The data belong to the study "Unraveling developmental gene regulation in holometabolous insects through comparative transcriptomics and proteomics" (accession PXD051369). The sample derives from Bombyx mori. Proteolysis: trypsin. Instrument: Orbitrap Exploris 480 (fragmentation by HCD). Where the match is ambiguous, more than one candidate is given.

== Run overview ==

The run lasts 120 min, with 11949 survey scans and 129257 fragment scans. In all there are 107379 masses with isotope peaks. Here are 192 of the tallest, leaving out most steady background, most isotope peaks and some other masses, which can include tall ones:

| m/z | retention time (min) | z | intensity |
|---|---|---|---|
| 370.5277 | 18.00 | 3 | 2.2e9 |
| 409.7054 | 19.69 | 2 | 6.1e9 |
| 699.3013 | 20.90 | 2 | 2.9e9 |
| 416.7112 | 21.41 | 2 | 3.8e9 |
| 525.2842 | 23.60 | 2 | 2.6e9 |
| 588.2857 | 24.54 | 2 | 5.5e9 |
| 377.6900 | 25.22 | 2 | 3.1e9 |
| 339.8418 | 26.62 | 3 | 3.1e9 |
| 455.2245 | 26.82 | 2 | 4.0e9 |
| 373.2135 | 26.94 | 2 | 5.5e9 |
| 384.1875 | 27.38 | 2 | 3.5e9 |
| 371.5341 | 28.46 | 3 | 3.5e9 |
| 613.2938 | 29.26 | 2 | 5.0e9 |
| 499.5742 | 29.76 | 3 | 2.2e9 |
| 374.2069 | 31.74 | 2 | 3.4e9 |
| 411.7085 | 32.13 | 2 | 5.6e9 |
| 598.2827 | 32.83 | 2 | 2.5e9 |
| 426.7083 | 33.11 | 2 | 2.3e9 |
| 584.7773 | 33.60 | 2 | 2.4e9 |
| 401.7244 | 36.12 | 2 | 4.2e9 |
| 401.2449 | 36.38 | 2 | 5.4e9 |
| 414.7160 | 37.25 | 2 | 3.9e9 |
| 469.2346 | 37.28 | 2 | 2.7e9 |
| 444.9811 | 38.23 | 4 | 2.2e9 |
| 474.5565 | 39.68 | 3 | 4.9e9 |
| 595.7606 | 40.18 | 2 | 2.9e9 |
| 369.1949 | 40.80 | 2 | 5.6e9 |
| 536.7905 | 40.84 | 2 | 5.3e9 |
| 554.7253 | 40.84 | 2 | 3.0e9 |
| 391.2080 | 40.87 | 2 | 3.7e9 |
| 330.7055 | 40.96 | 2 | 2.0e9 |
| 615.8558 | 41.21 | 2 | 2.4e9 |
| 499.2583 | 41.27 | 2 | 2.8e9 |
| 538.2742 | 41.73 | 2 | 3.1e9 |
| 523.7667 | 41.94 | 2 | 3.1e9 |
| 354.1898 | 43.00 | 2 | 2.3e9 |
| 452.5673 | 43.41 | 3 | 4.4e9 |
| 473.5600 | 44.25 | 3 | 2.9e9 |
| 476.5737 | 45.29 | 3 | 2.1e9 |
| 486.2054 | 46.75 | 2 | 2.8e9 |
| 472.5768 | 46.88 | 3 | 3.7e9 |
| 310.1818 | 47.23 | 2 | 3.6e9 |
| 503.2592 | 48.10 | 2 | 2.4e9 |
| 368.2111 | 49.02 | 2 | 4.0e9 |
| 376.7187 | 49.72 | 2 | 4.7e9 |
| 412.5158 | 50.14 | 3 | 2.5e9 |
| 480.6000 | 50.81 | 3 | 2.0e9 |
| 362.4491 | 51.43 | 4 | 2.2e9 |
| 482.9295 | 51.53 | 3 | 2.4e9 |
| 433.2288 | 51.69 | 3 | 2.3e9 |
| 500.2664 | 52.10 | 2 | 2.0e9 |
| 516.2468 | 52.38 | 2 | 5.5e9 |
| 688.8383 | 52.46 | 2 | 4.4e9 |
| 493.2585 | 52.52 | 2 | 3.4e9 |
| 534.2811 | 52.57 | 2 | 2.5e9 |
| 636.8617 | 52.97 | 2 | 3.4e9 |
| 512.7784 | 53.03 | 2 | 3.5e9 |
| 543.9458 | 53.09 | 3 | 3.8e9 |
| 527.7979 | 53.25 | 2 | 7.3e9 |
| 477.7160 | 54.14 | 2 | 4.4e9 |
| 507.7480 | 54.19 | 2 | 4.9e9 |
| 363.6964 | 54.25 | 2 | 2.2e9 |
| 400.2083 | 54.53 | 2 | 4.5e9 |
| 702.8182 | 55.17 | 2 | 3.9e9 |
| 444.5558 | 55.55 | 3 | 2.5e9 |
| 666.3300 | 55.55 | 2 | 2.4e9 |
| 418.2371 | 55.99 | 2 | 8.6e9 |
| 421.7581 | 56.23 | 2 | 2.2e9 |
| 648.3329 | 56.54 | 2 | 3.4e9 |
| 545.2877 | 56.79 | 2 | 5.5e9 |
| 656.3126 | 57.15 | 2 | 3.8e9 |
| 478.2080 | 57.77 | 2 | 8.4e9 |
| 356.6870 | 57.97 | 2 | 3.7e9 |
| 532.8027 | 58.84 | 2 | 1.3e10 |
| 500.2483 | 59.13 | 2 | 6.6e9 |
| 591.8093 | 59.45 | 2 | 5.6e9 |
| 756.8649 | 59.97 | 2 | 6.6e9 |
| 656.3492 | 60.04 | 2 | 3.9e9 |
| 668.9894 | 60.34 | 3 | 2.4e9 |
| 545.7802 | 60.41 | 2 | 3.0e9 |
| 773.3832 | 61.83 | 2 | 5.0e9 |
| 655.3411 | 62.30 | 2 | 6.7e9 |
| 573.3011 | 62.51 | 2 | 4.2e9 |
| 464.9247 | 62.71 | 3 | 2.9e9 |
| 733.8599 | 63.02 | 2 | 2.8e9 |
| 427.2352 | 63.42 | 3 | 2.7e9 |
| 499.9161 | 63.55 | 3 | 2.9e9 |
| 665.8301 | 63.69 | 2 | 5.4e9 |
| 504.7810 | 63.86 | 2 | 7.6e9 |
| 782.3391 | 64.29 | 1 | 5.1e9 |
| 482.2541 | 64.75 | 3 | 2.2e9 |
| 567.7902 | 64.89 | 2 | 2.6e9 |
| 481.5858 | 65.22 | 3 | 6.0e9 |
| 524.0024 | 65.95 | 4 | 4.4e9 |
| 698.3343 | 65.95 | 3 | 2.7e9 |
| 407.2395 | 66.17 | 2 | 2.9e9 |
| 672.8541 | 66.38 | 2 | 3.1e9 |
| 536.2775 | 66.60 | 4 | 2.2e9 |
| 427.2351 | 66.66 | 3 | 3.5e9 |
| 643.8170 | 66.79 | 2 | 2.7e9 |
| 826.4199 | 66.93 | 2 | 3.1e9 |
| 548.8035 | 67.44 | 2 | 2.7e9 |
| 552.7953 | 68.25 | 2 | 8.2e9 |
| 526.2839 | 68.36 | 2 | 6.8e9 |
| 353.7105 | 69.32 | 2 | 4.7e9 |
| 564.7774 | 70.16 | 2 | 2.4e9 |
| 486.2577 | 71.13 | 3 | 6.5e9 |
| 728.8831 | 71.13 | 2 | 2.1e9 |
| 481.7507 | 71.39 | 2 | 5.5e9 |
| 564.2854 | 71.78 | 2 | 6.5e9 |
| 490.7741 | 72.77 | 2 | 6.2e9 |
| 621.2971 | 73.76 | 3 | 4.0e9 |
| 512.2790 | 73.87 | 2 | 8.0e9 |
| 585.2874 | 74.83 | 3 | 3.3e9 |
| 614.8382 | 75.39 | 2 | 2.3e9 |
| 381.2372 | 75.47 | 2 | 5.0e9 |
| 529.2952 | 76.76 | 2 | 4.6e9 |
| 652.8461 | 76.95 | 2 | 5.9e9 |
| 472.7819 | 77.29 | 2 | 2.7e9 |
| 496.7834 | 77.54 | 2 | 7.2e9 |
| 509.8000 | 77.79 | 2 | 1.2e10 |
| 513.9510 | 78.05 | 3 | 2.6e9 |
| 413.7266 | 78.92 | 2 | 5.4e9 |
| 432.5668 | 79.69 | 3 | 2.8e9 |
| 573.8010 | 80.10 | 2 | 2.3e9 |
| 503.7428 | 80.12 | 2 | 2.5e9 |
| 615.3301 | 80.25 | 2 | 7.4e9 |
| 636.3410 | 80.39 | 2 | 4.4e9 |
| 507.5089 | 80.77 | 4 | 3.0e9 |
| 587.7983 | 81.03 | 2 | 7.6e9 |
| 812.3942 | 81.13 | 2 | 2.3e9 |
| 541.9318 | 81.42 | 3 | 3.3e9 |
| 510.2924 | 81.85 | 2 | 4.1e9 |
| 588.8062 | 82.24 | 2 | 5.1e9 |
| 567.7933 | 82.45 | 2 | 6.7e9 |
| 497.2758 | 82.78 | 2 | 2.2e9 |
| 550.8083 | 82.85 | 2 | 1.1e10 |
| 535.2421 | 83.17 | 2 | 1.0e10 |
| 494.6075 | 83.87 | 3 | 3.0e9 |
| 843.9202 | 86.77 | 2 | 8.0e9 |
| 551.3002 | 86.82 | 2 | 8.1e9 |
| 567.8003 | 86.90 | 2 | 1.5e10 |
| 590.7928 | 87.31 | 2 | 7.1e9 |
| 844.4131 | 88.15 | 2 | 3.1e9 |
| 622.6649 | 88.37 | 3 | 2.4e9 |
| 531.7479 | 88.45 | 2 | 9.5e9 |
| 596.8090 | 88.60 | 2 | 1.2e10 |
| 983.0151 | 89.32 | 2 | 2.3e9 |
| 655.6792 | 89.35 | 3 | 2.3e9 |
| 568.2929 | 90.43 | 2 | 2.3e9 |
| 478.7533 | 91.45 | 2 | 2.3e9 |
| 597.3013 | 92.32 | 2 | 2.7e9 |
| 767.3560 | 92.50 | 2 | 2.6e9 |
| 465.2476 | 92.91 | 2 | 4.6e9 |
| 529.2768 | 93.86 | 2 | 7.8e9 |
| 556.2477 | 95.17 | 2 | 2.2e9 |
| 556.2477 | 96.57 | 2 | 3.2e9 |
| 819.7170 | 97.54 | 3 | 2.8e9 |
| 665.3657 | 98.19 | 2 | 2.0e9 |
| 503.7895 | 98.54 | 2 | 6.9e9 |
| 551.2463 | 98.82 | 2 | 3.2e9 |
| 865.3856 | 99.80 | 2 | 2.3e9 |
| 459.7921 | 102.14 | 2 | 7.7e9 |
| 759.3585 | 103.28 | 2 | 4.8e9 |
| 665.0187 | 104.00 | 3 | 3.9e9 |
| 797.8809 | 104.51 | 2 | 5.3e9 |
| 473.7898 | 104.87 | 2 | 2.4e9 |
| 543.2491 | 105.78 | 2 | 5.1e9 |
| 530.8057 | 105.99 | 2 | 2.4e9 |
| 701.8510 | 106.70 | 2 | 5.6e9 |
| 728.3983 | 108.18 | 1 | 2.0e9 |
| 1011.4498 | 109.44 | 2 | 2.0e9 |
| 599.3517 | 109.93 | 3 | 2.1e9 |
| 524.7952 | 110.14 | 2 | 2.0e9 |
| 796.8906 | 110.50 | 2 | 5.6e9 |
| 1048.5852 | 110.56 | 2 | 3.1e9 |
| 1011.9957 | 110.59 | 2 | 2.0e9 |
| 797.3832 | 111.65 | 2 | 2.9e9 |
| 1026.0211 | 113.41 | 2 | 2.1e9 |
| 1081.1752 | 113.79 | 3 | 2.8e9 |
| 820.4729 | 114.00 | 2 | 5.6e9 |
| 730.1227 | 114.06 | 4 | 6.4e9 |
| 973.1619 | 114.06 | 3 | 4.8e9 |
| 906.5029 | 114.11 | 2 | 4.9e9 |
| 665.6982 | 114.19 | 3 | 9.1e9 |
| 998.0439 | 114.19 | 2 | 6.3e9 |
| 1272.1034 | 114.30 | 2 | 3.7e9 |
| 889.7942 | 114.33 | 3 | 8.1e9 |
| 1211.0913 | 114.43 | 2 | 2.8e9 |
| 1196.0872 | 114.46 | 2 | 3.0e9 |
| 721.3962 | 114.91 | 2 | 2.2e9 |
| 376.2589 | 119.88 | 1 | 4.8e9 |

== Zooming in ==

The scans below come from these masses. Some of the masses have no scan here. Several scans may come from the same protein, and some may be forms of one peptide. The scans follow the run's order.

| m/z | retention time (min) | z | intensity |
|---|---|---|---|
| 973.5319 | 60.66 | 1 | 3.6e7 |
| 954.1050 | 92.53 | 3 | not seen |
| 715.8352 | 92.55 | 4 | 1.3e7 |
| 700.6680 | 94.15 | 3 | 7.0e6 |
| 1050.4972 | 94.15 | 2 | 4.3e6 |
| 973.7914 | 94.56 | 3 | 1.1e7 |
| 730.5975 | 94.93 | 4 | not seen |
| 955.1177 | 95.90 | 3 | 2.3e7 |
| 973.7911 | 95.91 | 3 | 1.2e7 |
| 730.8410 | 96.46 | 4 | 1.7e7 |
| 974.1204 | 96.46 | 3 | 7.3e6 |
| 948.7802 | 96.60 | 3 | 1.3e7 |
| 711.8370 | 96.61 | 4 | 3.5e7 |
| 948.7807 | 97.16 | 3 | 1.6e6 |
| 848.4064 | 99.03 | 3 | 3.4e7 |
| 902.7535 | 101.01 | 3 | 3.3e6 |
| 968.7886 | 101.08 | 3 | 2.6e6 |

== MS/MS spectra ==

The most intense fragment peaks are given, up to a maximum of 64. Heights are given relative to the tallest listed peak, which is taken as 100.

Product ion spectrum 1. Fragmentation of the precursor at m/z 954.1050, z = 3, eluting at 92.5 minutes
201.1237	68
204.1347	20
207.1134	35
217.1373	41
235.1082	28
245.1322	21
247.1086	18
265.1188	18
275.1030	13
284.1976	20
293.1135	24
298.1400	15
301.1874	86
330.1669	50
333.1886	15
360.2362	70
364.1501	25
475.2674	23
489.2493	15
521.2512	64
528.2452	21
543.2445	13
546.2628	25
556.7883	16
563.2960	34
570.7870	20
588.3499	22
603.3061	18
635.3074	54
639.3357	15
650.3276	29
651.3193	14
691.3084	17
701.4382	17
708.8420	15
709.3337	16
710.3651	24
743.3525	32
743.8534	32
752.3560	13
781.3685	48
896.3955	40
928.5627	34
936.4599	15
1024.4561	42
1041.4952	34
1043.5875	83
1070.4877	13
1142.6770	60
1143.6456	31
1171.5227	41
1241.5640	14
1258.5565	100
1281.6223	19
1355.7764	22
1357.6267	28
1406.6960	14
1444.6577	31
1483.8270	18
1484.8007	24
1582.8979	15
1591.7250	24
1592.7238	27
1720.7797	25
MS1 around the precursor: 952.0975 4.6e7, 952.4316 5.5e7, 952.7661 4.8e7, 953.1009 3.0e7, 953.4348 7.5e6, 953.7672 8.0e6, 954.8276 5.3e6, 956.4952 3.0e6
Best candidate: AIVM[+15.9949]AHAPD[-18.0106]HVEFSVSFQDMSPQYR 80% / AIVMAH[+15.9949]APD[-18.0106]HVEFSVSFQDMSPQYR 5%
The doubt is over which residue is modified.
Protein: Vitellogenin (VG, Q27309)
Annotation, taking the likeliest candidate:
* 1258.5565 = y10
* 521.2512 = b10²⁺
* 635.3074 = b12²⁺
* 781.3685 = y6
* 1024.4561 = y8
* 1171.5227 = y9
* 896.3955 = y7
* 1041.4952 = b10
* 563.2960 = y4
* 743.8534 = b14-H2O²⁺+i
* 743.3525 = b14-H2O²⁺
* 1444.6577 = y12
* 650.3276 = y5
* 1357.6267 = y11
* 1592.7238 = y13+i
* 364.1501 = internal EFS
* 1720.7797 = y14
* 546.2628 = y4-NH3
* 710.3651 = b7
* 1591.7250 = y13
* 284.1976 = b3
* 570.7870 = b11²⁺
* 639.3357 = b6
* 708.8420 = b13²⁺
* 752.3560 = b14²⁺

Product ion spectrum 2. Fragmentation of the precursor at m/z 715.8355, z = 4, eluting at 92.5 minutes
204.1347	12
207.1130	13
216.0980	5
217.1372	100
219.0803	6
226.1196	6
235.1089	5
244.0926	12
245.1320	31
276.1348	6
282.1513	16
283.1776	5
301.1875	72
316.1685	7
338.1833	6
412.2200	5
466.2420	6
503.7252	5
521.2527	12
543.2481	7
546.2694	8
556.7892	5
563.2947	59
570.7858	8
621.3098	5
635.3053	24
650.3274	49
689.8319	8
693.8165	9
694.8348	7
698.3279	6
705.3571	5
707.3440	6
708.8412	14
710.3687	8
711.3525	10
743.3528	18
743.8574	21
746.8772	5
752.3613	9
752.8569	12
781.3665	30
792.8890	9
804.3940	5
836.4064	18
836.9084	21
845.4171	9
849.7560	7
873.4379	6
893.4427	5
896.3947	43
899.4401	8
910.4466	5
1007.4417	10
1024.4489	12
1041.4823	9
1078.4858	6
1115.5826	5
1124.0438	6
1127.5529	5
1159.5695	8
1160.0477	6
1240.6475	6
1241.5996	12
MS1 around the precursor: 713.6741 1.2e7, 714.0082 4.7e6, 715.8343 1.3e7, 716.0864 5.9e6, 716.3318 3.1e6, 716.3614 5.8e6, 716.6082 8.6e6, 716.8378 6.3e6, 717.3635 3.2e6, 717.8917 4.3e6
Best candidate: AIVM[+15.9949]AHAPD[-18.0106]HVEFSVSFQDMSPQYR 75% / AIVMAH[+15.9949]APD[-18.0106]HVEFSVSFQDMSPQYR 10%
The doubt is over which residue is modified.
Protein: Vitellogenin (VG, Q27309)
Annotation, taking the likeliest candidate:
* 563.2947 = y4
* 650.3274 = y5
* 896.3947 = y7
* 781.3665 = y6
* 635.3053 = b12²⁺
* 743.8574 = b14-H2O²⁺+i
* 836.9084 = b16-H2O²⁺+i
* 836.4064 = b16-H2O²⁺
* 743.3528 = b14-H2O²⁺
* 282.1513 = y4²⁺
* 708.8412 = b13²⁺
* 207.1130 = internal FS-CO
* 752.8569 = b14²⁺+i
* 521.2527 = b10²⁺
* 244.0926 = internal QD
* 1024.4489 = y8
* 792.8890 = b15-H2O²⁺
* 752.3613 = b14²⁺
* 710.3687 = b7
* 546.2694 = y4-NH3
* 570.7858 = b11²⁺
* 466.2420 = y3
* 226.1196 = internal PQ
* 219.0803 = internal M[+15.9949]A
* 338.1833 = y2
* 276.1348 = internal FQ
* 503.7252 = y8-H2O²⁺
* 235.1089 = internal FS
* 216.0980 = internal QD-CO

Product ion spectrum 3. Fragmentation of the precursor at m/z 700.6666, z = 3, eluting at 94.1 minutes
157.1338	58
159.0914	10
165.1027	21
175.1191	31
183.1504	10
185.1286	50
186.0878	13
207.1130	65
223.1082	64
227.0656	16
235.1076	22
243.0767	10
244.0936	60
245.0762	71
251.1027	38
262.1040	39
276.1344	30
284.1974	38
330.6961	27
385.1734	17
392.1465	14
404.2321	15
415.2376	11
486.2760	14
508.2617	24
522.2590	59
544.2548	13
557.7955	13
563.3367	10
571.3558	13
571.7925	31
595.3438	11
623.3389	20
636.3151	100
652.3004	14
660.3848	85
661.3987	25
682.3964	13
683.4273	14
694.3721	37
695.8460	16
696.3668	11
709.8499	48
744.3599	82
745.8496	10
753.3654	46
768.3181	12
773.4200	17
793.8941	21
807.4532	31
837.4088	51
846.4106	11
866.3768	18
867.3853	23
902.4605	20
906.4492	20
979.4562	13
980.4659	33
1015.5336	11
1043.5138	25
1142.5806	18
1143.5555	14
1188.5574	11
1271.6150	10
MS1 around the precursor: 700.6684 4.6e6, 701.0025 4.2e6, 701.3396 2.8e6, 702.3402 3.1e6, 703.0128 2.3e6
Best candidate: AIVMAHAPDHVEFSVSFQD 99%
Protein: Vitellogenin (VG, Q27309)
Annotation:
* 636.3151 = b12²⁺
* 744.3599 = b14-H2O²⁺
* 245.0762 = y2-NH3
* 207.1130 = internal FS-CO
* 244.0936 = y2-H2O
* 522.2590 = b10²⁺
* 157.1338 = a2
* 837.4088 = b16-H2O²⁺
* 185.1286 = b2
* 709.8499 = b13²⁺
* 753.3654 = b14²⁺
* 262.1040 = y2
* 284.1974 = b3
* 694.3721 = b7
* 571.7925 = b11²⁺
* 276.1344 = internal FQ
* 1043.5138 = b10
* 235.1076 = internal FS
* 793.8941 = b15-H2O²⁺
* 623.3389 = b6
* 906.4492 = b9
* 1142.5806 = b11
* 773.4200 = b8-H2O
* 486.2760 = b5
* 392.1465 = y3-NH3
* 415.2376 = b4
* 846.4106 = b16²⁺
* 595.3438 = a6
* 1271.6150 = b12

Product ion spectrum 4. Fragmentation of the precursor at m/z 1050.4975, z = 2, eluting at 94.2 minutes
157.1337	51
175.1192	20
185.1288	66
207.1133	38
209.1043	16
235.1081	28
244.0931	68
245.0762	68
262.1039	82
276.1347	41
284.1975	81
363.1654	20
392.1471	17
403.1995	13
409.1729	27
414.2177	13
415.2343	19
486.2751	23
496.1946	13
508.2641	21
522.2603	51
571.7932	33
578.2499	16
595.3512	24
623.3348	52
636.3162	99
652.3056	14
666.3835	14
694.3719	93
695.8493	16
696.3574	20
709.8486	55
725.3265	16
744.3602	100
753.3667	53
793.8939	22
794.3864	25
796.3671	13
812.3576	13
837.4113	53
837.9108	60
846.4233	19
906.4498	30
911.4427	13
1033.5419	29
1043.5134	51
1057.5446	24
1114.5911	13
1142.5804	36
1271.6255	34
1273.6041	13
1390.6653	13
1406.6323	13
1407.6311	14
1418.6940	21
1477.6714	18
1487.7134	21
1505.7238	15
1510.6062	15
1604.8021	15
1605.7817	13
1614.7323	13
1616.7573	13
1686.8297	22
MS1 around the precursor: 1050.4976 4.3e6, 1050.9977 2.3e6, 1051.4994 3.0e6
Same neutral mass as scan 3, at another charge and at about the same time. The peaks in common include scan 3's b11, b11²⁺, b12, b12²⁺, b13²⁺, b14²⁺, b16²⁺ and y2.
Best candidate: AIVMAHAPDHVEFSVSFQD 99%
Protein: Vitellogenin (VG, Q27309)
Annotation:
* 744.3602 = b14-H2O²⁺
* 636.3162 = b12²⁺
* 694.3719 = b7
* 262.1039 = y2
* 284.1975 = b3
* 244.0931 = y2-H2O
* 245.0762 = y2-NH3
* 185.1288 = b2
* 837.9108 = b16-H2O²⁺+i
* 709.8486 = b13²⁺
* 837.4113 = b16-H2O²⁺
* 753.3667 = b14²⁺
* 623.3348 = b6
* 522.2603 = b10²⁺
* 1043.5134 = b10
* 157.1337 = a2
* 276.1347 = internal FQ
* 207.1133 = internal FS-CO
* 1142.5804 = b11
* 1271.6255 = b12
* 571.7932 = b11²⁺
* 906.4498 = b9
* 235.1081 = internal FS
* 409.1729 = y3
* 486.2751 = b5
* 793.8939 = b15-H2O²⁺
* 1487.7134 = b14-H2O
* 1418.6940 = b13
* 363.1654 = internal SFQ
* 846.4233 = b16²⁺
* 415.2343 = b4
* 1477.6714 = y13
* 392.1471 = y3-NH3
* 578.2499 = y5-NH3
* 209.1043 = internal AH
* 725.3265 = internal PDHVEF
* 1505.7238 = b14
* 1604.8021 = b15
* 1407.6311 = y12+i
* 1614.7323 = y14
* 1114.5911 = a11
* 1406.6323 = y12

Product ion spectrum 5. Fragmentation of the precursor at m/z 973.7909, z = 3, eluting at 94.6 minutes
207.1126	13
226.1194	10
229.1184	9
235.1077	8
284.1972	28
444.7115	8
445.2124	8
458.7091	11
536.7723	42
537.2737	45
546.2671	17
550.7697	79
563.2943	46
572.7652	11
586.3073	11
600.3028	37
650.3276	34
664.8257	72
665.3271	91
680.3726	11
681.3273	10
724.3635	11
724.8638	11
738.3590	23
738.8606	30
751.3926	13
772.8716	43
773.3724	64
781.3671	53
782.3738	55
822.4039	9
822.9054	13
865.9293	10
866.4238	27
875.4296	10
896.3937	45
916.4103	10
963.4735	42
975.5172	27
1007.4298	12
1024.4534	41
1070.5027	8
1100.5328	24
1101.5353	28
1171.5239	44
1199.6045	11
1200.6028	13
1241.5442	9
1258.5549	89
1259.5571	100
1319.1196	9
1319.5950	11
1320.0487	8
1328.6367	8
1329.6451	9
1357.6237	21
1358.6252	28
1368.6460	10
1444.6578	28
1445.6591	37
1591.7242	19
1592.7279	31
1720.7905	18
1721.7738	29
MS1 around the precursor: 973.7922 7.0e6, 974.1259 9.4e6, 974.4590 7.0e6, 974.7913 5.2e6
Best candidate: AIVMAH[+57.0215]APDHVEFSVSFQDMSPQYR 55% / AIVM[+57.0215]AHAPDHVEFSVSFQDMSPQYR 15%
The doubt is over which residue is modified.
Protein: Vitellogenin (VG, Q27309), if the peptide is right
Annotation, taking the likeliest candidate:
* 1259.5571 = y10+i
* 665.3271 = b12²⁺+i
* 1258.5549 = y10
* 550.7697 = b10²⁺
* 664.8257 = b12²⁺
* 773.3724 = b14-H2O²⁺+i
* 781.3671 = y6
* 563.2943 = y4
* 896.3937 = y7
* 1171.5239 = y9
* 772.8716 = b14-H2O²⁺
* 963.4735 = b9
* 1024.4534 = y8
* 600.3028 = b11²⁺
* 1445.6591 = y12+i
* 650.3276 = y5
* 1592.7279 = y13+i
* 738.8606 = b13²⁺+i
* 1101.5353 = b10+i
* 1444.6578 = y12
* 1358.6252 = y11+i
* 284.1972 = b3
* 1100.5328 = b10
* 738.3590 = b13²⁺
* 1357.6237 = y11
* 1591.7242 = y13
* 546.2671 = y4-NH3
* 1200.6028 = b11+i
* 751.3926 = b7
* 822.9054 = b15-H2O²⁺+i
* 207.1126 = internal FS-CO
* 1007.4298 = y8-NH3
* 1199.6045 = b11
* 865.9293 = b16-H2O²⁺
* 226.1194 = internal PQ
* 1329.6451 = b12+i
* 822.4039 = b15-H2O²⁺
* 229.1184 = internal VE
* 235.1077 = internal FS
* 1328.6367 = b12

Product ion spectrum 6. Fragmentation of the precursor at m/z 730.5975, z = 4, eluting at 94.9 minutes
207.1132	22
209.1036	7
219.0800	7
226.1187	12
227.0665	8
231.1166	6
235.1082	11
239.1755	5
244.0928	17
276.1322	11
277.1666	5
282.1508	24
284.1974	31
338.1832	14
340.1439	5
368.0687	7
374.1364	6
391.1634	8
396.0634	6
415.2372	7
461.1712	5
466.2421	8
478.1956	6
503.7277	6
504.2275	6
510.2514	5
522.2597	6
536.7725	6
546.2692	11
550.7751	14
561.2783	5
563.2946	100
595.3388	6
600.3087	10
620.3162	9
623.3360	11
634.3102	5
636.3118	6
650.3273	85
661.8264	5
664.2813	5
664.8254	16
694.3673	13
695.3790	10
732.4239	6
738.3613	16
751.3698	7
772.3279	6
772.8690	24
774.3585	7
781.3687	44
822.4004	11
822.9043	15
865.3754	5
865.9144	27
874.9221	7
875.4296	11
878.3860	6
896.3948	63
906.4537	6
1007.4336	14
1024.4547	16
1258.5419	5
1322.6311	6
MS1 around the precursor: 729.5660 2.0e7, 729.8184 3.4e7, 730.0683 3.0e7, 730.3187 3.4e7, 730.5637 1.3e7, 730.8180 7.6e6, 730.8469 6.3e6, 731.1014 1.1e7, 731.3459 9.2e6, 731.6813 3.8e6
Against scan 4, this peptide measures about 819.38 Da heavier. The peaks in common include that scan's b3, b4, b6, b7 and b9.
Best candidate: AIVMAHAPDH[+57.0215]VEFSVSFQDMSPQYR 70%
Protein: Vitellogenin (VG, Q27309), if the peptide is right
Annotation:
* 563.2946 = y4
* 650.3273 = y5
* 896.3948 = y7
* 781.3687 = y6
* 284.1974 = b3
* 865.9144 = b16-H2O²⁺
* 282.1508 = y4²⁺
* 772.8690 = b14-H2O²⁺
* 207.1132 = internal FS-CO
* 244.0928 = internal QD
* 1024.4547 = y8
* 664.8254 = b12²⁺
* 738.3613 = b13²⁺
* 822.9043 = b15-H2O²⁺+i
* 550.7751 = b10²⁺
* 1007.4336 = y8-NH3
* 338.1832 = y2
* 694.3673 = b7
* 226.1187 = internal PQ
* 875.4296 = b16²⁺+i
* 235.1082 = internal FS
* 623.3360 = b6
* 822.4004 = b15-H2O²⁺
* 546.2692 = y4-NH3
* 600.3087 = b11²⁺
* 466.2421 = y3
* 391.1634 = internal FQD
* 219.0800 = internal MS
* 415.2372 = b4
* 209.1036 = internal AH
* 874.9221 = b16²⁺
* 231.1166 = internal VM
* 906.4537 = b9
* 504.2275 = y8-H2O²⁺+i
* 503.7277 = y8-H2O²⁺
* 878.3860 = y7-H2O
* 595.3388 = a6
* 478.1956 = internal SFQD
* 340.1439 = internal MAH

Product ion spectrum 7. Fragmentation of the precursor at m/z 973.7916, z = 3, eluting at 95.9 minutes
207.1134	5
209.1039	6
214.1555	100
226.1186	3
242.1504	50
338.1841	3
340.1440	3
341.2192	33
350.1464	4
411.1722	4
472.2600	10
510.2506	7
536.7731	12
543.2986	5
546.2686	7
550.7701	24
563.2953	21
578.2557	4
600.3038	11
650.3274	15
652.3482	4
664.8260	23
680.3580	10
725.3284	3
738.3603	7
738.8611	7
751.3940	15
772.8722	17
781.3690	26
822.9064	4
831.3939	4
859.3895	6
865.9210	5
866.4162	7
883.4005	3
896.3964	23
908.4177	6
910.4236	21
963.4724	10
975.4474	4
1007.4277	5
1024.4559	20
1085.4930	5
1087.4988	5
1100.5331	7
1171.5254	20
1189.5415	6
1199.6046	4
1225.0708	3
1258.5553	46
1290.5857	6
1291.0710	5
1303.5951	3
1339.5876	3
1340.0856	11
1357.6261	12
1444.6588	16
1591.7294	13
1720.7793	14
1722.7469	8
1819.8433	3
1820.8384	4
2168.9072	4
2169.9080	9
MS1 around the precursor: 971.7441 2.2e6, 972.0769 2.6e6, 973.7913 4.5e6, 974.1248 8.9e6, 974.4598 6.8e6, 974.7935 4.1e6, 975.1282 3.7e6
Best candidate: [+57.0215]-AIVMAHAPDHVEFSVSFQDMSPQYR 75%
Protein: Vitellogenin (VG, Q27309), if the peptide is right
Annotation:
* 214.1555 = a2
* 242.1504 = b2
* 1258.5553 = y10
* 341.2192 = b3
* 781.3690 = y6
* 550.7701 = b10²⁺
* 664.8260 = b12²⁺
* 896.3964 = y7
* 563.2953 = y4
* 910.4236 = y15²⁺
* 1024.4559 = y8
* 1171.5254 = y9
* 772.8722 = b14-H2O²⁺
* 1444.6588 = y12
* 650.3274 = y5
* 751.3940 = b7
* 1720.7793 = y14
* 1591.7294 = y13
* 1357.6261 = y11
* 600.3038 = b11²⁺
* 963.4724 = b9
* 680.3580 = b6
* 472.2600 = b4
* 738.8611 = b13²⁺+i
* 738.3603 = b13²⁺
* 1100.5331 = b10
* 546.2686 = y4-NH3
* 866.4162 = b16-H2O²⁺+i
* 209.1039 = internal AH
* 543.2986 = b5
* 1007.4277 = y8-NH3
* 865.9210 = b16-H2O²⁺
* 1820.8384 = y15+i
* 350.1464 = internal PDH
* 578.2557 = internal PDHVE
* 1199.6046 = b11
* 226.1186 = internal PQ
* 1819.8433 = y15
* 338.1841 = y2
* 725.3284 = internal PDHVEF
* 340.1440 = internal MAH

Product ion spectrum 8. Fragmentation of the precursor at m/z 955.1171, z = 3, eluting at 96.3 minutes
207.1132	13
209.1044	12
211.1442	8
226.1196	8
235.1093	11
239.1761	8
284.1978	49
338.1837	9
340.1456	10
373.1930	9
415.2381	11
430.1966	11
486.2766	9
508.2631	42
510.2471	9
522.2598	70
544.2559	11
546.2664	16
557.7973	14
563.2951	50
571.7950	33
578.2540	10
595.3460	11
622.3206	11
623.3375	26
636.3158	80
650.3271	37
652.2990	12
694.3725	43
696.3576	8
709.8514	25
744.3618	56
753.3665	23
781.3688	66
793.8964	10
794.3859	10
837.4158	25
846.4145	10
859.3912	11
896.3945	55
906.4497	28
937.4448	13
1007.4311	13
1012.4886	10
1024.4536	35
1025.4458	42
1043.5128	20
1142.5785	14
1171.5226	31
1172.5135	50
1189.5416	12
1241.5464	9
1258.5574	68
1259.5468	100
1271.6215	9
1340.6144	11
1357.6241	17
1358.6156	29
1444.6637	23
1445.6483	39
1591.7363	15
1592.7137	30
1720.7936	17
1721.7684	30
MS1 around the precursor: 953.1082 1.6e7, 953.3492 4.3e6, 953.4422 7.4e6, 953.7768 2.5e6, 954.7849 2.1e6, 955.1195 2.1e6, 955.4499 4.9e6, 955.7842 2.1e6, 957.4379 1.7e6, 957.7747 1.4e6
Best candidate: AIVMAHAPDHVEFSVSFQDMSPQYR via the M+1 peak 90%
Protein: Vitellogenin (VG, Q27309)
Annotation:
* 636.3158 = b12²⁺
* 522.2598 = b10²⁺
* 1258.5574 = y10
* 781.3688 = y6
* 744.3618 = b14-H2O²⁺
* 896.3945 = y7
* 563.2951 = y4
* 284.1978 = b3
* 694.3725 = b7
* 650.3271 = y5
* 1024.4536 = y8
* 571.7950 = b11²⁺
* 1171.5226 = y9
* 906.4497 = b9
* 623.3375 = b6
* 837.4158 = b16-H2O²⁺
* 709.8514 = b13²⁺
* 1444.6637 = y12
* 753.3665 = b14²⁺
* 1043.5128 = b10
* 1357.6241 = y11
* 546.2664 = y4-NH3
* 1591.7363 = y13
* 1142.5785 = b11
* 207.1132 = internal FS-CO
* 1007.4311 = y8-NH3
* 209.1044 = internal AH
* 415.2381 = b4
* 235.1093 = internal FS
* 793.8964 = b15-H2O²⁺
* 340.1456 = internal MAH
* 846.4145 = b16²⁺
* 1271.6215 = b12
* 338.1837 = y2
* 486.2766 = b5
* 226.1196 = internal PQ

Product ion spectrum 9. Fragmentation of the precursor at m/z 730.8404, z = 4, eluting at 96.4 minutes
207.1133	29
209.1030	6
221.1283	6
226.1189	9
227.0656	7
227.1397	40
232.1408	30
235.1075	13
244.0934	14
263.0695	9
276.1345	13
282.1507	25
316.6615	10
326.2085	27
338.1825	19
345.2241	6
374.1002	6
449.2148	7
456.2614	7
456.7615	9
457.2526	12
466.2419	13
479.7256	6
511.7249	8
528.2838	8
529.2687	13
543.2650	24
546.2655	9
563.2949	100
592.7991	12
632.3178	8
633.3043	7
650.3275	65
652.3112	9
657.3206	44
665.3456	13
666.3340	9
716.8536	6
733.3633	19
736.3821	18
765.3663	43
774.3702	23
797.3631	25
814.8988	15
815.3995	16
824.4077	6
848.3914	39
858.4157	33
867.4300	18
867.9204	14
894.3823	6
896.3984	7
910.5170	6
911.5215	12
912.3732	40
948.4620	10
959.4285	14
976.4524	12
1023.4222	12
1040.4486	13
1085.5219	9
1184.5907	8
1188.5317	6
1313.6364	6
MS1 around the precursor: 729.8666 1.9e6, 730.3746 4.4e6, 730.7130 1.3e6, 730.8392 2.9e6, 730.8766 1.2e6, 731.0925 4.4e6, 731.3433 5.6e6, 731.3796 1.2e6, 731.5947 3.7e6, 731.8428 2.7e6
Best candidate: [+42.0106]-AIVMAHAPDHVEFSVSFQDM[+15.9949]SPQYR 90%
Protein: Vitellogenin (VG, Q27309)
Annotation:
* 563.2949 = y4
* 650.3275 = y5
* 657.3206 = b12²⁺
* 765.3663 = b14-H2O²⁺
* 227.1397 = b2
* 848.3914 = y7-CH4SO
* 858.4157 = b16-H2O²⁺
* 207.1133 = internal FS-CO
* 326.2085 = b3
* 797.3631 = y6
* 282.1507 = y4²⁺
* 543.2650 = b10²⁺
* 774.3702 = b14²⁺
* 338.1825 = y2
* 733.3633 = y6-CH4SO
* 736.3821 = b7
* 815.3995 = b15-H2O²⁺+i
* 814.8988 = b15-H2O²⁺
* 244.0934 = internal QD
* 1040.4486 = y8
* 665.3456 = b6
* 466.2419 = y3
* 276.1345 = internal FQ
* 235.1075 = internal FS
* 976.4524 = y8-CH4SO
* 457.2526 = b4
* 592.7991 = b11²⁺
* 1023.4222 = y8-NH3
* 316.6615 = y5-H2O²⁺
* 948.4620 = b9
* 263.0695 = internal DM[+15.9949]
* 226.1189 = internal PQ
* 1085.5219 = b10
* 546.2655 = y4-NH3
* 632.3178 = y5-H2O
* 528.2838 = b5
* 511.7249 = y8-H2O²⁺
* 1184.5907 = b11
* 633.3043 = y5-NH3
* 449.2148 = y3-NH3
* 1313.6364 = b12
* 209.1030 = internal AH
* 894.3823 = y7-H2O
* 1188.5317 = y20-NH3²⁺

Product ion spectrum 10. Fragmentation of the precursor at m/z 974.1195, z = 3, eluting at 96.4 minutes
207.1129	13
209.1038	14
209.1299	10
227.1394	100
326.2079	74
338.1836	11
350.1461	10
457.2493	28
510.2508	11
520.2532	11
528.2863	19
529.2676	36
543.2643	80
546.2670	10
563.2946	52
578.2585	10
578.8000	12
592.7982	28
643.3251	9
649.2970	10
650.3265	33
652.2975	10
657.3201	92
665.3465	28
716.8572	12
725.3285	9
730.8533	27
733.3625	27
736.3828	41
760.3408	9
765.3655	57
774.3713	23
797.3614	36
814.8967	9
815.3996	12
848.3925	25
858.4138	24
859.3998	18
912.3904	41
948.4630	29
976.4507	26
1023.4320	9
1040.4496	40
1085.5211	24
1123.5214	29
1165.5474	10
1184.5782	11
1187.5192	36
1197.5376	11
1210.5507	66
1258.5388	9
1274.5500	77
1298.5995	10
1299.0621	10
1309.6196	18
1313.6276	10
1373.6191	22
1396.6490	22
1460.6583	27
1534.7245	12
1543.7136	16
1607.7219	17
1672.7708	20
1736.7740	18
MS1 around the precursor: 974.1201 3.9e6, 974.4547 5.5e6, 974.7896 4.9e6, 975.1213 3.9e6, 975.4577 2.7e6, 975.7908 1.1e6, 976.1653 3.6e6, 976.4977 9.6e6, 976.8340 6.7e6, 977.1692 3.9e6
Same neutral mass as scan 9, in a different charge state and at about the same time. Shared peaks include scan 9's b12, b12²⁺, b14²⁺, y2, y4, y5, y6 and y8.
Best candidate: [+42.0106]-AIVMAHAPDHVEFSVSFQDM[+15.9949]SPQYR 90%
Protein: Vitellogenin (VG, Q27309)
Annotation:
* 227.1394 = b2
* 657.3201 = b12²⁺
* 543.2643 = b10²⁺
* 1274.5500 = y10
* 326.2079 = b3
* 1210.5507 = y10-CH4SO
* 765.3655 = b14-H2O²⁺
* 563.2946 = y4
* 912.3904 = y7
* 736.3828 = b7
* 1040.4496 = y8
* 1187.5192 = y9
* 797.3614 = y6
* 650.3265 = y5
* 948.4630 = b9
* 1123.5214 = y9-CH4SO
* 665.3465 = b6
* 592.7982 = b11²⁺
* 457.2493 = b4
* 1460.6583 = y12
* 730.8533 = b13²⁺
* 733.3625 = y6-CH4SO
* 976.4507 = y8-CH4SO
* 848.3925 = y7-CH4SO
* 1085.5211 = b10
* 858.4138 = b16-H2O²⁺
* 774.3713 = b14²⁺
* 1373.6191 = y11
* 1396.6490 = y12-CH4SO
* 1672.7708 = y14-CH4SO
* 528.2863 = b5
* 1309.6196 = y11-CH4SO
* 1736.7740 = y14
* 1607.7219 = y13
* 1543.7136 = y13-CH4SO
* 209.1038 = internal AH
* 815.3996 = b15-H2O²⁺+i
* 338.1836 = y2
* 209.1299 = b2-H2O
* 578.2585 = internal PDHVE
* 546.2670 = y4-NH3
* 1313.6276 = b12
* 350.1461 = internal PDH
* 814.8967 = b15-H2O²⁺
* 725.3285 = internal PDHVEF
* 1023.4320 = y8-NH3

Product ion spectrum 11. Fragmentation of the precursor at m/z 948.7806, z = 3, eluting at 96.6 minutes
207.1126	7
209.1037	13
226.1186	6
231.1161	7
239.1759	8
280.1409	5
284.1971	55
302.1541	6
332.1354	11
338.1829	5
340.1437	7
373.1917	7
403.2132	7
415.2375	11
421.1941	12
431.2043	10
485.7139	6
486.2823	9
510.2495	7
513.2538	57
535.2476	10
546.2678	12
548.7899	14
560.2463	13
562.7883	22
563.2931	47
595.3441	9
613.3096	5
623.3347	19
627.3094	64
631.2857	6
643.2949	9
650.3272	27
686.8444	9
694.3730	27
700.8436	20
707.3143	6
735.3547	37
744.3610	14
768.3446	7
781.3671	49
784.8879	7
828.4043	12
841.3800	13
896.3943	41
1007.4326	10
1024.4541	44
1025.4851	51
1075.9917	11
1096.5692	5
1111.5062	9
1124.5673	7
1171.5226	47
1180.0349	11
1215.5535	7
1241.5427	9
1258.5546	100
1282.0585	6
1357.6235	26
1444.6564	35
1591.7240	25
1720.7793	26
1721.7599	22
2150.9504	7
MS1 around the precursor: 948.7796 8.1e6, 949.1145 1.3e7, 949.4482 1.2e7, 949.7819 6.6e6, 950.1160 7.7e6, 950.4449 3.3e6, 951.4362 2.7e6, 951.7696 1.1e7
Relative to scan 4, this peptide measures about 744.34 Da heavier. The peaks in common include scan 4's b3, b4, b6 and b7. Moved by the same mass: scan 4's y12 to 2150.9504 (y18 here).
Best candidate: AIVMAHAPD[-18.0106]HVEFSVSFQDMSPQYR 85%
Protein: Vitellogenin (VG, Q27309)
Annotation:
* 1258.5546 = y10
* 627.3094 = b12²⁺
* 513.2538 = b10²⁺
* 284.1971 = b3
* 781.3671 = y6
* 1171.5226 = y9
* 563.2931 = y4
* 1024.4541 = y8
* 896.3943 = y7
* 735.3547 = b14-H2O²⁺
* 1444.6564 = y12
* 650.3272 = y5
* 694.3730 = b7
* 1720.7793 = y14
* 1357.6235 = y11
* 1591.7240 = y13
* 562.7883 = b11²⁺
* 700.8436 = b13²⁺
* 623.3347 = b6
* 744.3610 = b14²⁺
* 560.2463 = internal PD[-18.0106]HVE
* 209.1037 = internal AH
* 546.2678 = y4-NH3
* 828.4043 = b16-H2O²⁺
* 415.2375 = b4
* 1075.9917 = y18²⁺
* 332.1354 = internal PD[-18.0106]H
* 1180.0349 = y20²⁺
* 1007.4326 = y8-NH3
* 431.2043 = internal PD[-18.0106]HV
* 595.3441 = a6
* 1111.5062 = y19²⁺
* 784.8879 = b15-H2O²⁺
* 1215.5535 = y21²⁺
* 340.1437 = internal MAH
* 2150.9504 = y18
* 1124.5673 = b11
* 231.1161 = internal VM
* 707.3143 = internal PD[-18.0106]HVEF
* 302.1541 = internal VMA
* 226.1186 = internal PQ
* 1096.5692 = a11
* 280.1409 = internal AHA
* 338.1829 = y2

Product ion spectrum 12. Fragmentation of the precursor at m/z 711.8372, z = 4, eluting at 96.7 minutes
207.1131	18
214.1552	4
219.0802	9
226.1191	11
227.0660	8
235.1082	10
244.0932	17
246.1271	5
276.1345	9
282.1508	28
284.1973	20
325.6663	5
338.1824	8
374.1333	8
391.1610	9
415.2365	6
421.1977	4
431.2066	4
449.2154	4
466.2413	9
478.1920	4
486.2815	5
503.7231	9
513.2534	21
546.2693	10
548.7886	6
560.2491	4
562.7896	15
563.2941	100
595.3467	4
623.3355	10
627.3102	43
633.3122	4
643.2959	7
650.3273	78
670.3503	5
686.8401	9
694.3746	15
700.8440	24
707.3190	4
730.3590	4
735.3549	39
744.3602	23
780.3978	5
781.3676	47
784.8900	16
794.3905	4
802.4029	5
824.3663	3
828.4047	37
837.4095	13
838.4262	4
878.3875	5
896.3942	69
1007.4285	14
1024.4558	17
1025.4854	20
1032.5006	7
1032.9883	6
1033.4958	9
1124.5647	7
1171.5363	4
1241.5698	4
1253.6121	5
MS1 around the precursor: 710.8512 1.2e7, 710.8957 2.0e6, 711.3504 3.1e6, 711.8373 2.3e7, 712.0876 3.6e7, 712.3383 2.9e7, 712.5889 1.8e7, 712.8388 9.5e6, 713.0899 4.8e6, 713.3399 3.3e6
Same neutral mass as scan 11, at another charge and at about the same time. The peaks in common include that scan's b13²⁺, b14²⁺, y2, y4, y5, y6, y7 and y8.
Best candidate: AIVMAHAPD[-18.0106]HVEFSVSFQDMSPQYR 85%
Protein: Vitellogenin (VG, Q27309)
Annotation:
* 563.2941 = y4
* 650.3273 = y5
* 896.3942 = y7
* 781.3676 = y6
* 627.3102 = b12²⁺
* 735.3549 = b14-H2O²⁺
* 828.4047 = b16-H2O²⁺
* 282.1508 = y4²⁺
* 700.8440 = b13²⁺
* 744.3602 = b14²⁺
* 513.2534 = b10²⁺
* 284.1973 = b3
* 207.1131 = internal FS-CO
* 1024.4558 = y8
* 244.0932 = internal QD
* 784.8900 = b15-H2O²⁺
* 694.3746 = b7
* 562.7896 = b11²⁺
* 1007.4285 = y8-NH3
* 837.4095 = b16²⁺
* 226.1191 = internal PQ
* 623.3355 = b6
* 235.1082 = internal FS
* 546.2693 = y4-NH3
* 503.7231 = y8-H2O²⁺
* 466.2413 = y3
* 219.0802 = internal MS
* 276.1345 = internal FQ
* 391.1610 = internal FQD
* 338.1824 = y2
* 1124.5647 = b11
* 415.2365 = b4
* 1253.6121 = b12
* 325.6663 = y5²⁺
* 878.3875 = y7-H2O
* 707.3190 = internal PD[-18.0106]HVEF
* 478.1920 = internal SFQD
* 560.2491 = internal PD[-18.0106]HVE
* 431.2066 = internal PD[-18.0106]HV
* 449.2154 = y3-NH3

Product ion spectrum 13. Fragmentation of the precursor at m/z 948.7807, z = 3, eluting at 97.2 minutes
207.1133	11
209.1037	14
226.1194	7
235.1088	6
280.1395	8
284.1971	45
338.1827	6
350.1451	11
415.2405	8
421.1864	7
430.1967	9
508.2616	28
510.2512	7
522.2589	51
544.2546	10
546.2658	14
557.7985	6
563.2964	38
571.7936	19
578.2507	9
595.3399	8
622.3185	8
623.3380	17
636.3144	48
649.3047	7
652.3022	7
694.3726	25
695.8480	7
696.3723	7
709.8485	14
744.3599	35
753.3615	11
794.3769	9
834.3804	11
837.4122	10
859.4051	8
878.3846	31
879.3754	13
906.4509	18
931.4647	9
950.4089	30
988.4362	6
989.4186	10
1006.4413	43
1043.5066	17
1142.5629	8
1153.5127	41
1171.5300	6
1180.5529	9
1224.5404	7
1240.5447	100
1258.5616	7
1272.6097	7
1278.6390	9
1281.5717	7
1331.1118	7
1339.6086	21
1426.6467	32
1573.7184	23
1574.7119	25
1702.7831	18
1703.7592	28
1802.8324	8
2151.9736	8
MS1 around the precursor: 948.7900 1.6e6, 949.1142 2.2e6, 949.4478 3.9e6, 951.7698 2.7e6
The same precursor as scan 11. A modification may sit on another residue here, which would move the fragments between the two sites. The peaks in common include that scan's b3, b4, b6, b7, y2 and y4.
Best candidate: AIVMAHAPDHVEFSVSFQD[-18.0106]MSPQYR 50% / AIVMAHAPDHVEFSVSFQDMS[-18.0106]PQYR 35%
The doubt is over which residue is modified.
Protein: Vitellogenin (VG, Q27309)
Annotation, taking the likeliest candidate:
* 1240.5447 = y10
* 522.2589 = b10²⁺
* 636.3144 = b12²⁺
* 284.1971 = b3
* 1006.4413 = y8
* 1153.5127 = y9
* 563.2964 = y4
* 744.3599 = b14-H2O²⁺
* 1426.6467 = y12
* 878.3846 = y7
* 694.3726 = b7
* 1574.7119 = y13+i
* 1573.7184 = y13
* 1339.6086 = y11
* 571.7936 = b11²⁺
* 906.4509 = b9
* 623.3380 = b6
* 1043.5066 = b10
* 709.8485 = b13²⁺
* 546.2658 = y4-NH3
* 209.1037 = internal AH
* 207.1133 = internal FS-CO
* 350.1451 = internal PDH
* 753.3615 = b14²⁺
* 989.4186 = y8-NH3
* 837.4122 = b16-H2O²⁺
* 415.2405 = b4
* 595.3399 = a6
* 280.1395 = internal AHA
* 226.1194 = internal PQ
* 421.1864 = internal HAPD
* 338.1827 = y2
* 988.4362 = y8-H2O
* 1171.5300 = y20-NH3²⁺
* 235.1088 = internal FS

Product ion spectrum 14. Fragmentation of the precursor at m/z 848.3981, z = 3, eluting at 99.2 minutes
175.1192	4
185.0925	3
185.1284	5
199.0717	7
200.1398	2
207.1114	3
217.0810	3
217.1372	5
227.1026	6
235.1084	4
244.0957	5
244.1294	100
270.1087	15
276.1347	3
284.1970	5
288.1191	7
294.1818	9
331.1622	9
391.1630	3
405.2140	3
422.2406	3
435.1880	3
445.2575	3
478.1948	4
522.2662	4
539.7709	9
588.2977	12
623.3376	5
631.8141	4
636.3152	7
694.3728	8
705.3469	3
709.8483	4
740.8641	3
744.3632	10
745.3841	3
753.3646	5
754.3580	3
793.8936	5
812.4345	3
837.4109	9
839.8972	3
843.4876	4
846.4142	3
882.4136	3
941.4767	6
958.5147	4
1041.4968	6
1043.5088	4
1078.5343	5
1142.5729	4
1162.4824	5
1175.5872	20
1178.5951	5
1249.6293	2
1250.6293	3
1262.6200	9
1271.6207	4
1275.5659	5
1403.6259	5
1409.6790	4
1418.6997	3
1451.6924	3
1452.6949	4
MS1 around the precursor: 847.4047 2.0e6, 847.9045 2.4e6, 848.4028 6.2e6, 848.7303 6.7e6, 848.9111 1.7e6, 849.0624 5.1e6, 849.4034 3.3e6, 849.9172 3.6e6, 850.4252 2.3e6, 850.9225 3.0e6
Against scan 4, the neutral mass is about 443.19 Da heavier. The peaks in common include scan 4's b10, b11, b12, b12²⁺, b13, b13²⁺, b14²⁺ and b16²⁺.
Best candidate: AIVMAHAPDHVEFSVSFQDMSPQ 99%
Protein: Vitellogenin (VG, Q27309)
Annotation:
* 244.1294 = y2
* 744.3632 = b14-H2O²⁺
* 837.4109 = b16-H2O²⁺
* 331.1622 = y3
* 694.3728 = b7
* 636.3152 = b12²⁺
* 227.1026 = y2-NH3
* 1041.4968 = b19²⁺
* 753.3646 = b14²⁺
* 284.1970 = b3
* 793.8936 = b15-H2O²⁺
* 185.1284 = b2
* 623.3376 = b6
* 1271.6207 = b12
* 709.8483 = b13²⁺
* 478.1948 = internal SFQD
* 1142.5729 = b11
* 235.1084 = internal FS
* 1043.5088 = b10
* 846.4142 = b16²⁺
* 391.1630 = internal FQD
* 1418.6997 = b13
* 185.0925 = internal SP
* 207.1114 = internal FS-CO
* 276.1347 = internal FQ

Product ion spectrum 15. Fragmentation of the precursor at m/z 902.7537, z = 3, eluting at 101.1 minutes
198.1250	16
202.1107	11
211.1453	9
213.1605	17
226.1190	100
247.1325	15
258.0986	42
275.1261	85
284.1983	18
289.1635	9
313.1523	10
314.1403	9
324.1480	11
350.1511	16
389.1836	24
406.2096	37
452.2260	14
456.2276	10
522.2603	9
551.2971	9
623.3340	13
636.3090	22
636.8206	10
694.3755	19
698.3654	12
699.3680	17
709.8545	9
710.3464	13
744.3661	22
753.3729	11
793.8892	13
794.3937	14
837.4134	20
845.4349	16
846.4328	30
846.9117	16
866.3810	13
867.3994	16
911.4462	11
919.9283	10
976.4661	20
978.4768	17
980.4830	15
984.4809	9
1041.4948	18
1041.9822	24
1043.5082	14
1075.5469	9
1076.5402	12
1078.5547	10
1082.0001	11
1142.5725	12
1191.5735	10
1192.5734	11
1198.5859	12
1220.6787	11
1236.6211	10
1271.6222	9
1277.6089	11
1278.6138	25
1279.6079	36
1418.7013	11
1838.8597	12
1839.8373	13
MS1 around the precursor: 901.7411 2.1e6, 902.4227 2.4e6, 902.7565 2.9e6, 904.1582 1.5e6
Relative to scan 14, the neutral mass is about 163.07 Da heavier. Recurring here: that scan's b10, b11, b12, b12²⁺, b13, b13²⁺, b14²⁺ and b19²⁺.
Best candidate: AIVMAHAPDHVEFSVSFQDMSPQY 90%
Protein: Vitellogenin (VG, Q27309)
Annotation:
* 389.1836 = y3-H2O
* 744.3661 = b14-H2O²⁺
* 636.3090 = b12²⁺
* 837.4134 = b16-H2O²⁺
* 694.3755 = b7
* 1041.4948 = b19²⁺
* 284.1983 = b3
* 1043.5082 = b10
* 794.3937 = b15-H2O²⁺+i
* 793.8892 = b15-H2O²⁺
* 623.3340 = b6
* 1838.8597 = b17
* 1142.5725 = b11
* 1418.7013 = b13
* 753.3729 = b14²⁺
* 313.1523 = internal SPQ
* 709.8545 = b13²⁺
* 522.2603 = b10²⁺
* 1271.6222 = b12

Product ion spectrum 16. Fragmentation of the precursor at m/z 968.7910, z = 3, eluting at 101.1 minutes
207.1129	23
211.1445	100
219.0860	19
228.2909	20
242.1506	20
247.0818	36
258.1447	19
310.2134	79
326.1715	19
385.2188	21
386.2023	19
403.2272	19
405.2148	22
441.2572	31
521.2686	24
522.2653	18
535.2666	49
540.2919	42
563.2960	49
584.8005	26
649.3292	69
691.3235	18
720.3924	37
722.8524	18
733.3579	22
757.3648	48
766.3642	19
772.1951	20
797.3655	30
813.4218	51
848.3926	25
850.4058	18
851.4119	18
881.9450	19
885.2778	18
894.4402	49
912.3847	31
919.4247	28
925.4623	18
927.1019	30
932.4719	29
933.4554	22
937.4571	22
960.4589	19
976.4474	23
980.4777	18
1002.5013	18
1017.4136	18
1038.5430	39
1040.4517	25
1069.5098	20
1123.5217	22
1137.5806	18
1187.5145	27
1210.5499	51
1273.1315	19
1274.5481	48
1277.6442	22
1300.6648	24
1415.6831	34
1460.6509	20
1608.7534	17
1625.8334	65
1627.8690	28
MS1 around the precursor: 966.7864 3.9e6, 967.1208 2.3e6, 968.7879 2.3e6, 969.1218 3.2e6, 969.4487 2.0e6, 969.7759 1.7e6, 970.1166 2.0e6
Relative to scan 9, the neutral mass is about 15.98 Da lighter. Recurring here: scan 9's y4, y6 and y8. Shifted by that mass, divided by the ion's charge: that scan's b7 to 720.3924, b9 to 932.4719, b10²⁺ to 535.2666, b11²⁺ to 584.8005, b12²⁺ to 649.3292.
Best candidate: [+26.0157]-AIVMAHAPDHVEFSVSFQDM[+15.9949]SPQYR 90%
Protein: Vitellogenin (VG, Q27309)
Annotation:
* 211.1445 = b2
* 310.2134 = b3
* 649.3292 = b12²⁺
* 1210.5499 = y10-CH4SO
* 535.2666 = b10²⁺
* 563.2960 = y4
* 757.3648 = b14-H2O²⁺
* 1274.5481 = y10
* 720.3924 = b7
* 912.3847 = y7
* 441.2572 = b4
* 797.3655 = y6
* 932.4719 = b9
* 1187.5145 = y9
* 584.8005 = b11²⁺
* 1040.4517 = y8
* 848.3926 = y7-CH4SO
* 976.4474 = y8-CH4SO
* 1123.5217 = y9-CH4SO
* 1069.5098 = b10
* 1460.6509 = y12
* 766.3642 = b14²⁺
* 722.8524 = b13²⁺
* 850.4058 = b16-H2O²⁺

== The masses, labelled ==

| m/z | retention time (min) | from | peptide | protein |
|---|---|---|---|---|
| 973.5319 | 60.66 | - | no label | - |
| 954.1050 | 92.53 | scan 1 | AIVM[+15.9949]AHAPD[-18.0106]HVEFSVSFQDMSPQYR (site uncertain) | VG |
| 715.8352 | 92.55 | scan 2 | AIVM[+15.9949]AHAPD[-18.0106]HVEFSVSFQDMSPQYR (site uncertain) | VG |
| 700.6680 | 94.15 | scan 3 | AIVMAHAPDHVEFSVSFQD | VG |
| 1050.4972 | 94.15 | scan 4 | AIVMAHAPDHVEFSVSFQD | VG |
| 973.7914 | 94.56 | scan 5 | AIVMAH[+57.0215]APDHVEFSVSFQDMSPQYR (uncertain) | VG, if the peptide is right |
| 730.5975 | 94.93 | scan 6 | AIVMAHAPDH[+57.0215]VEFSVSFQDMSPQYR (uncertain) | VG, if the peptide is right |
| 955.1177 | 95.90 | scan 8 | AIVMAHAPDHVEFSVSFQDMSPQYR via the M+1 peak | VG |
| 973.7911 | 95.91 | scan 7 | [+57.0215]-AIVMAHAPDHVEFSVSFQDMSPQYR (uncertain) | VG, if the peptide is right |
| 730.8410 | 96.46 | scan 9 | [+42.0106]-AIVMAHAPDHVEFSVSFQDM[+15.9949]SPQYR | VG |
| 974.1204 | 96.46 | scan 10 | [+42.0106]-AIVMAHAPDHVEFSVSFQDM[+15.9949]SPQYR | VG |
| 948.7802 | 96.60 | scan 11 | AIVMAHAPD[-18.0106]HVEFSVSFQDMSPQYR | VG |
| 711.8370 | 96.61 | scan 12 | AIVMAHAPD[-18.0106]HVEFSVSFQDMSPQYR | VG |
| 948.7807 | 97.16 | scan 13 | AIVMAHAPDHVEFSVSFQD[-18.0106]MSPQYR (site uncertain) | VG |
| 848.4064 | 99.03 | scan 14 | AIVMAHAPDHVEFSVSFQDMSPQ | VG |
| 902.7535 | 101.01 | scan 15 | AIVMAHAPDHVEFSVSFQDMSPQY | VG |
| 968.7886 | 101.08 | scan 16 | [+26.0157]-AIVMAHAPDHVEFSVSFQDM[+15.9949]SPQYR | VG |

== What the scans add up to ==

- Scans 1, 2, 3, 4, 8, 9, 10, 11, 12, 13, 14, 15 and 16: 4 peptides of Vitellogenin (VG, Q27309). These scans cover residues 1332-1356 of its 1782 residues. Scans 5, 6 and 7 may belong here too.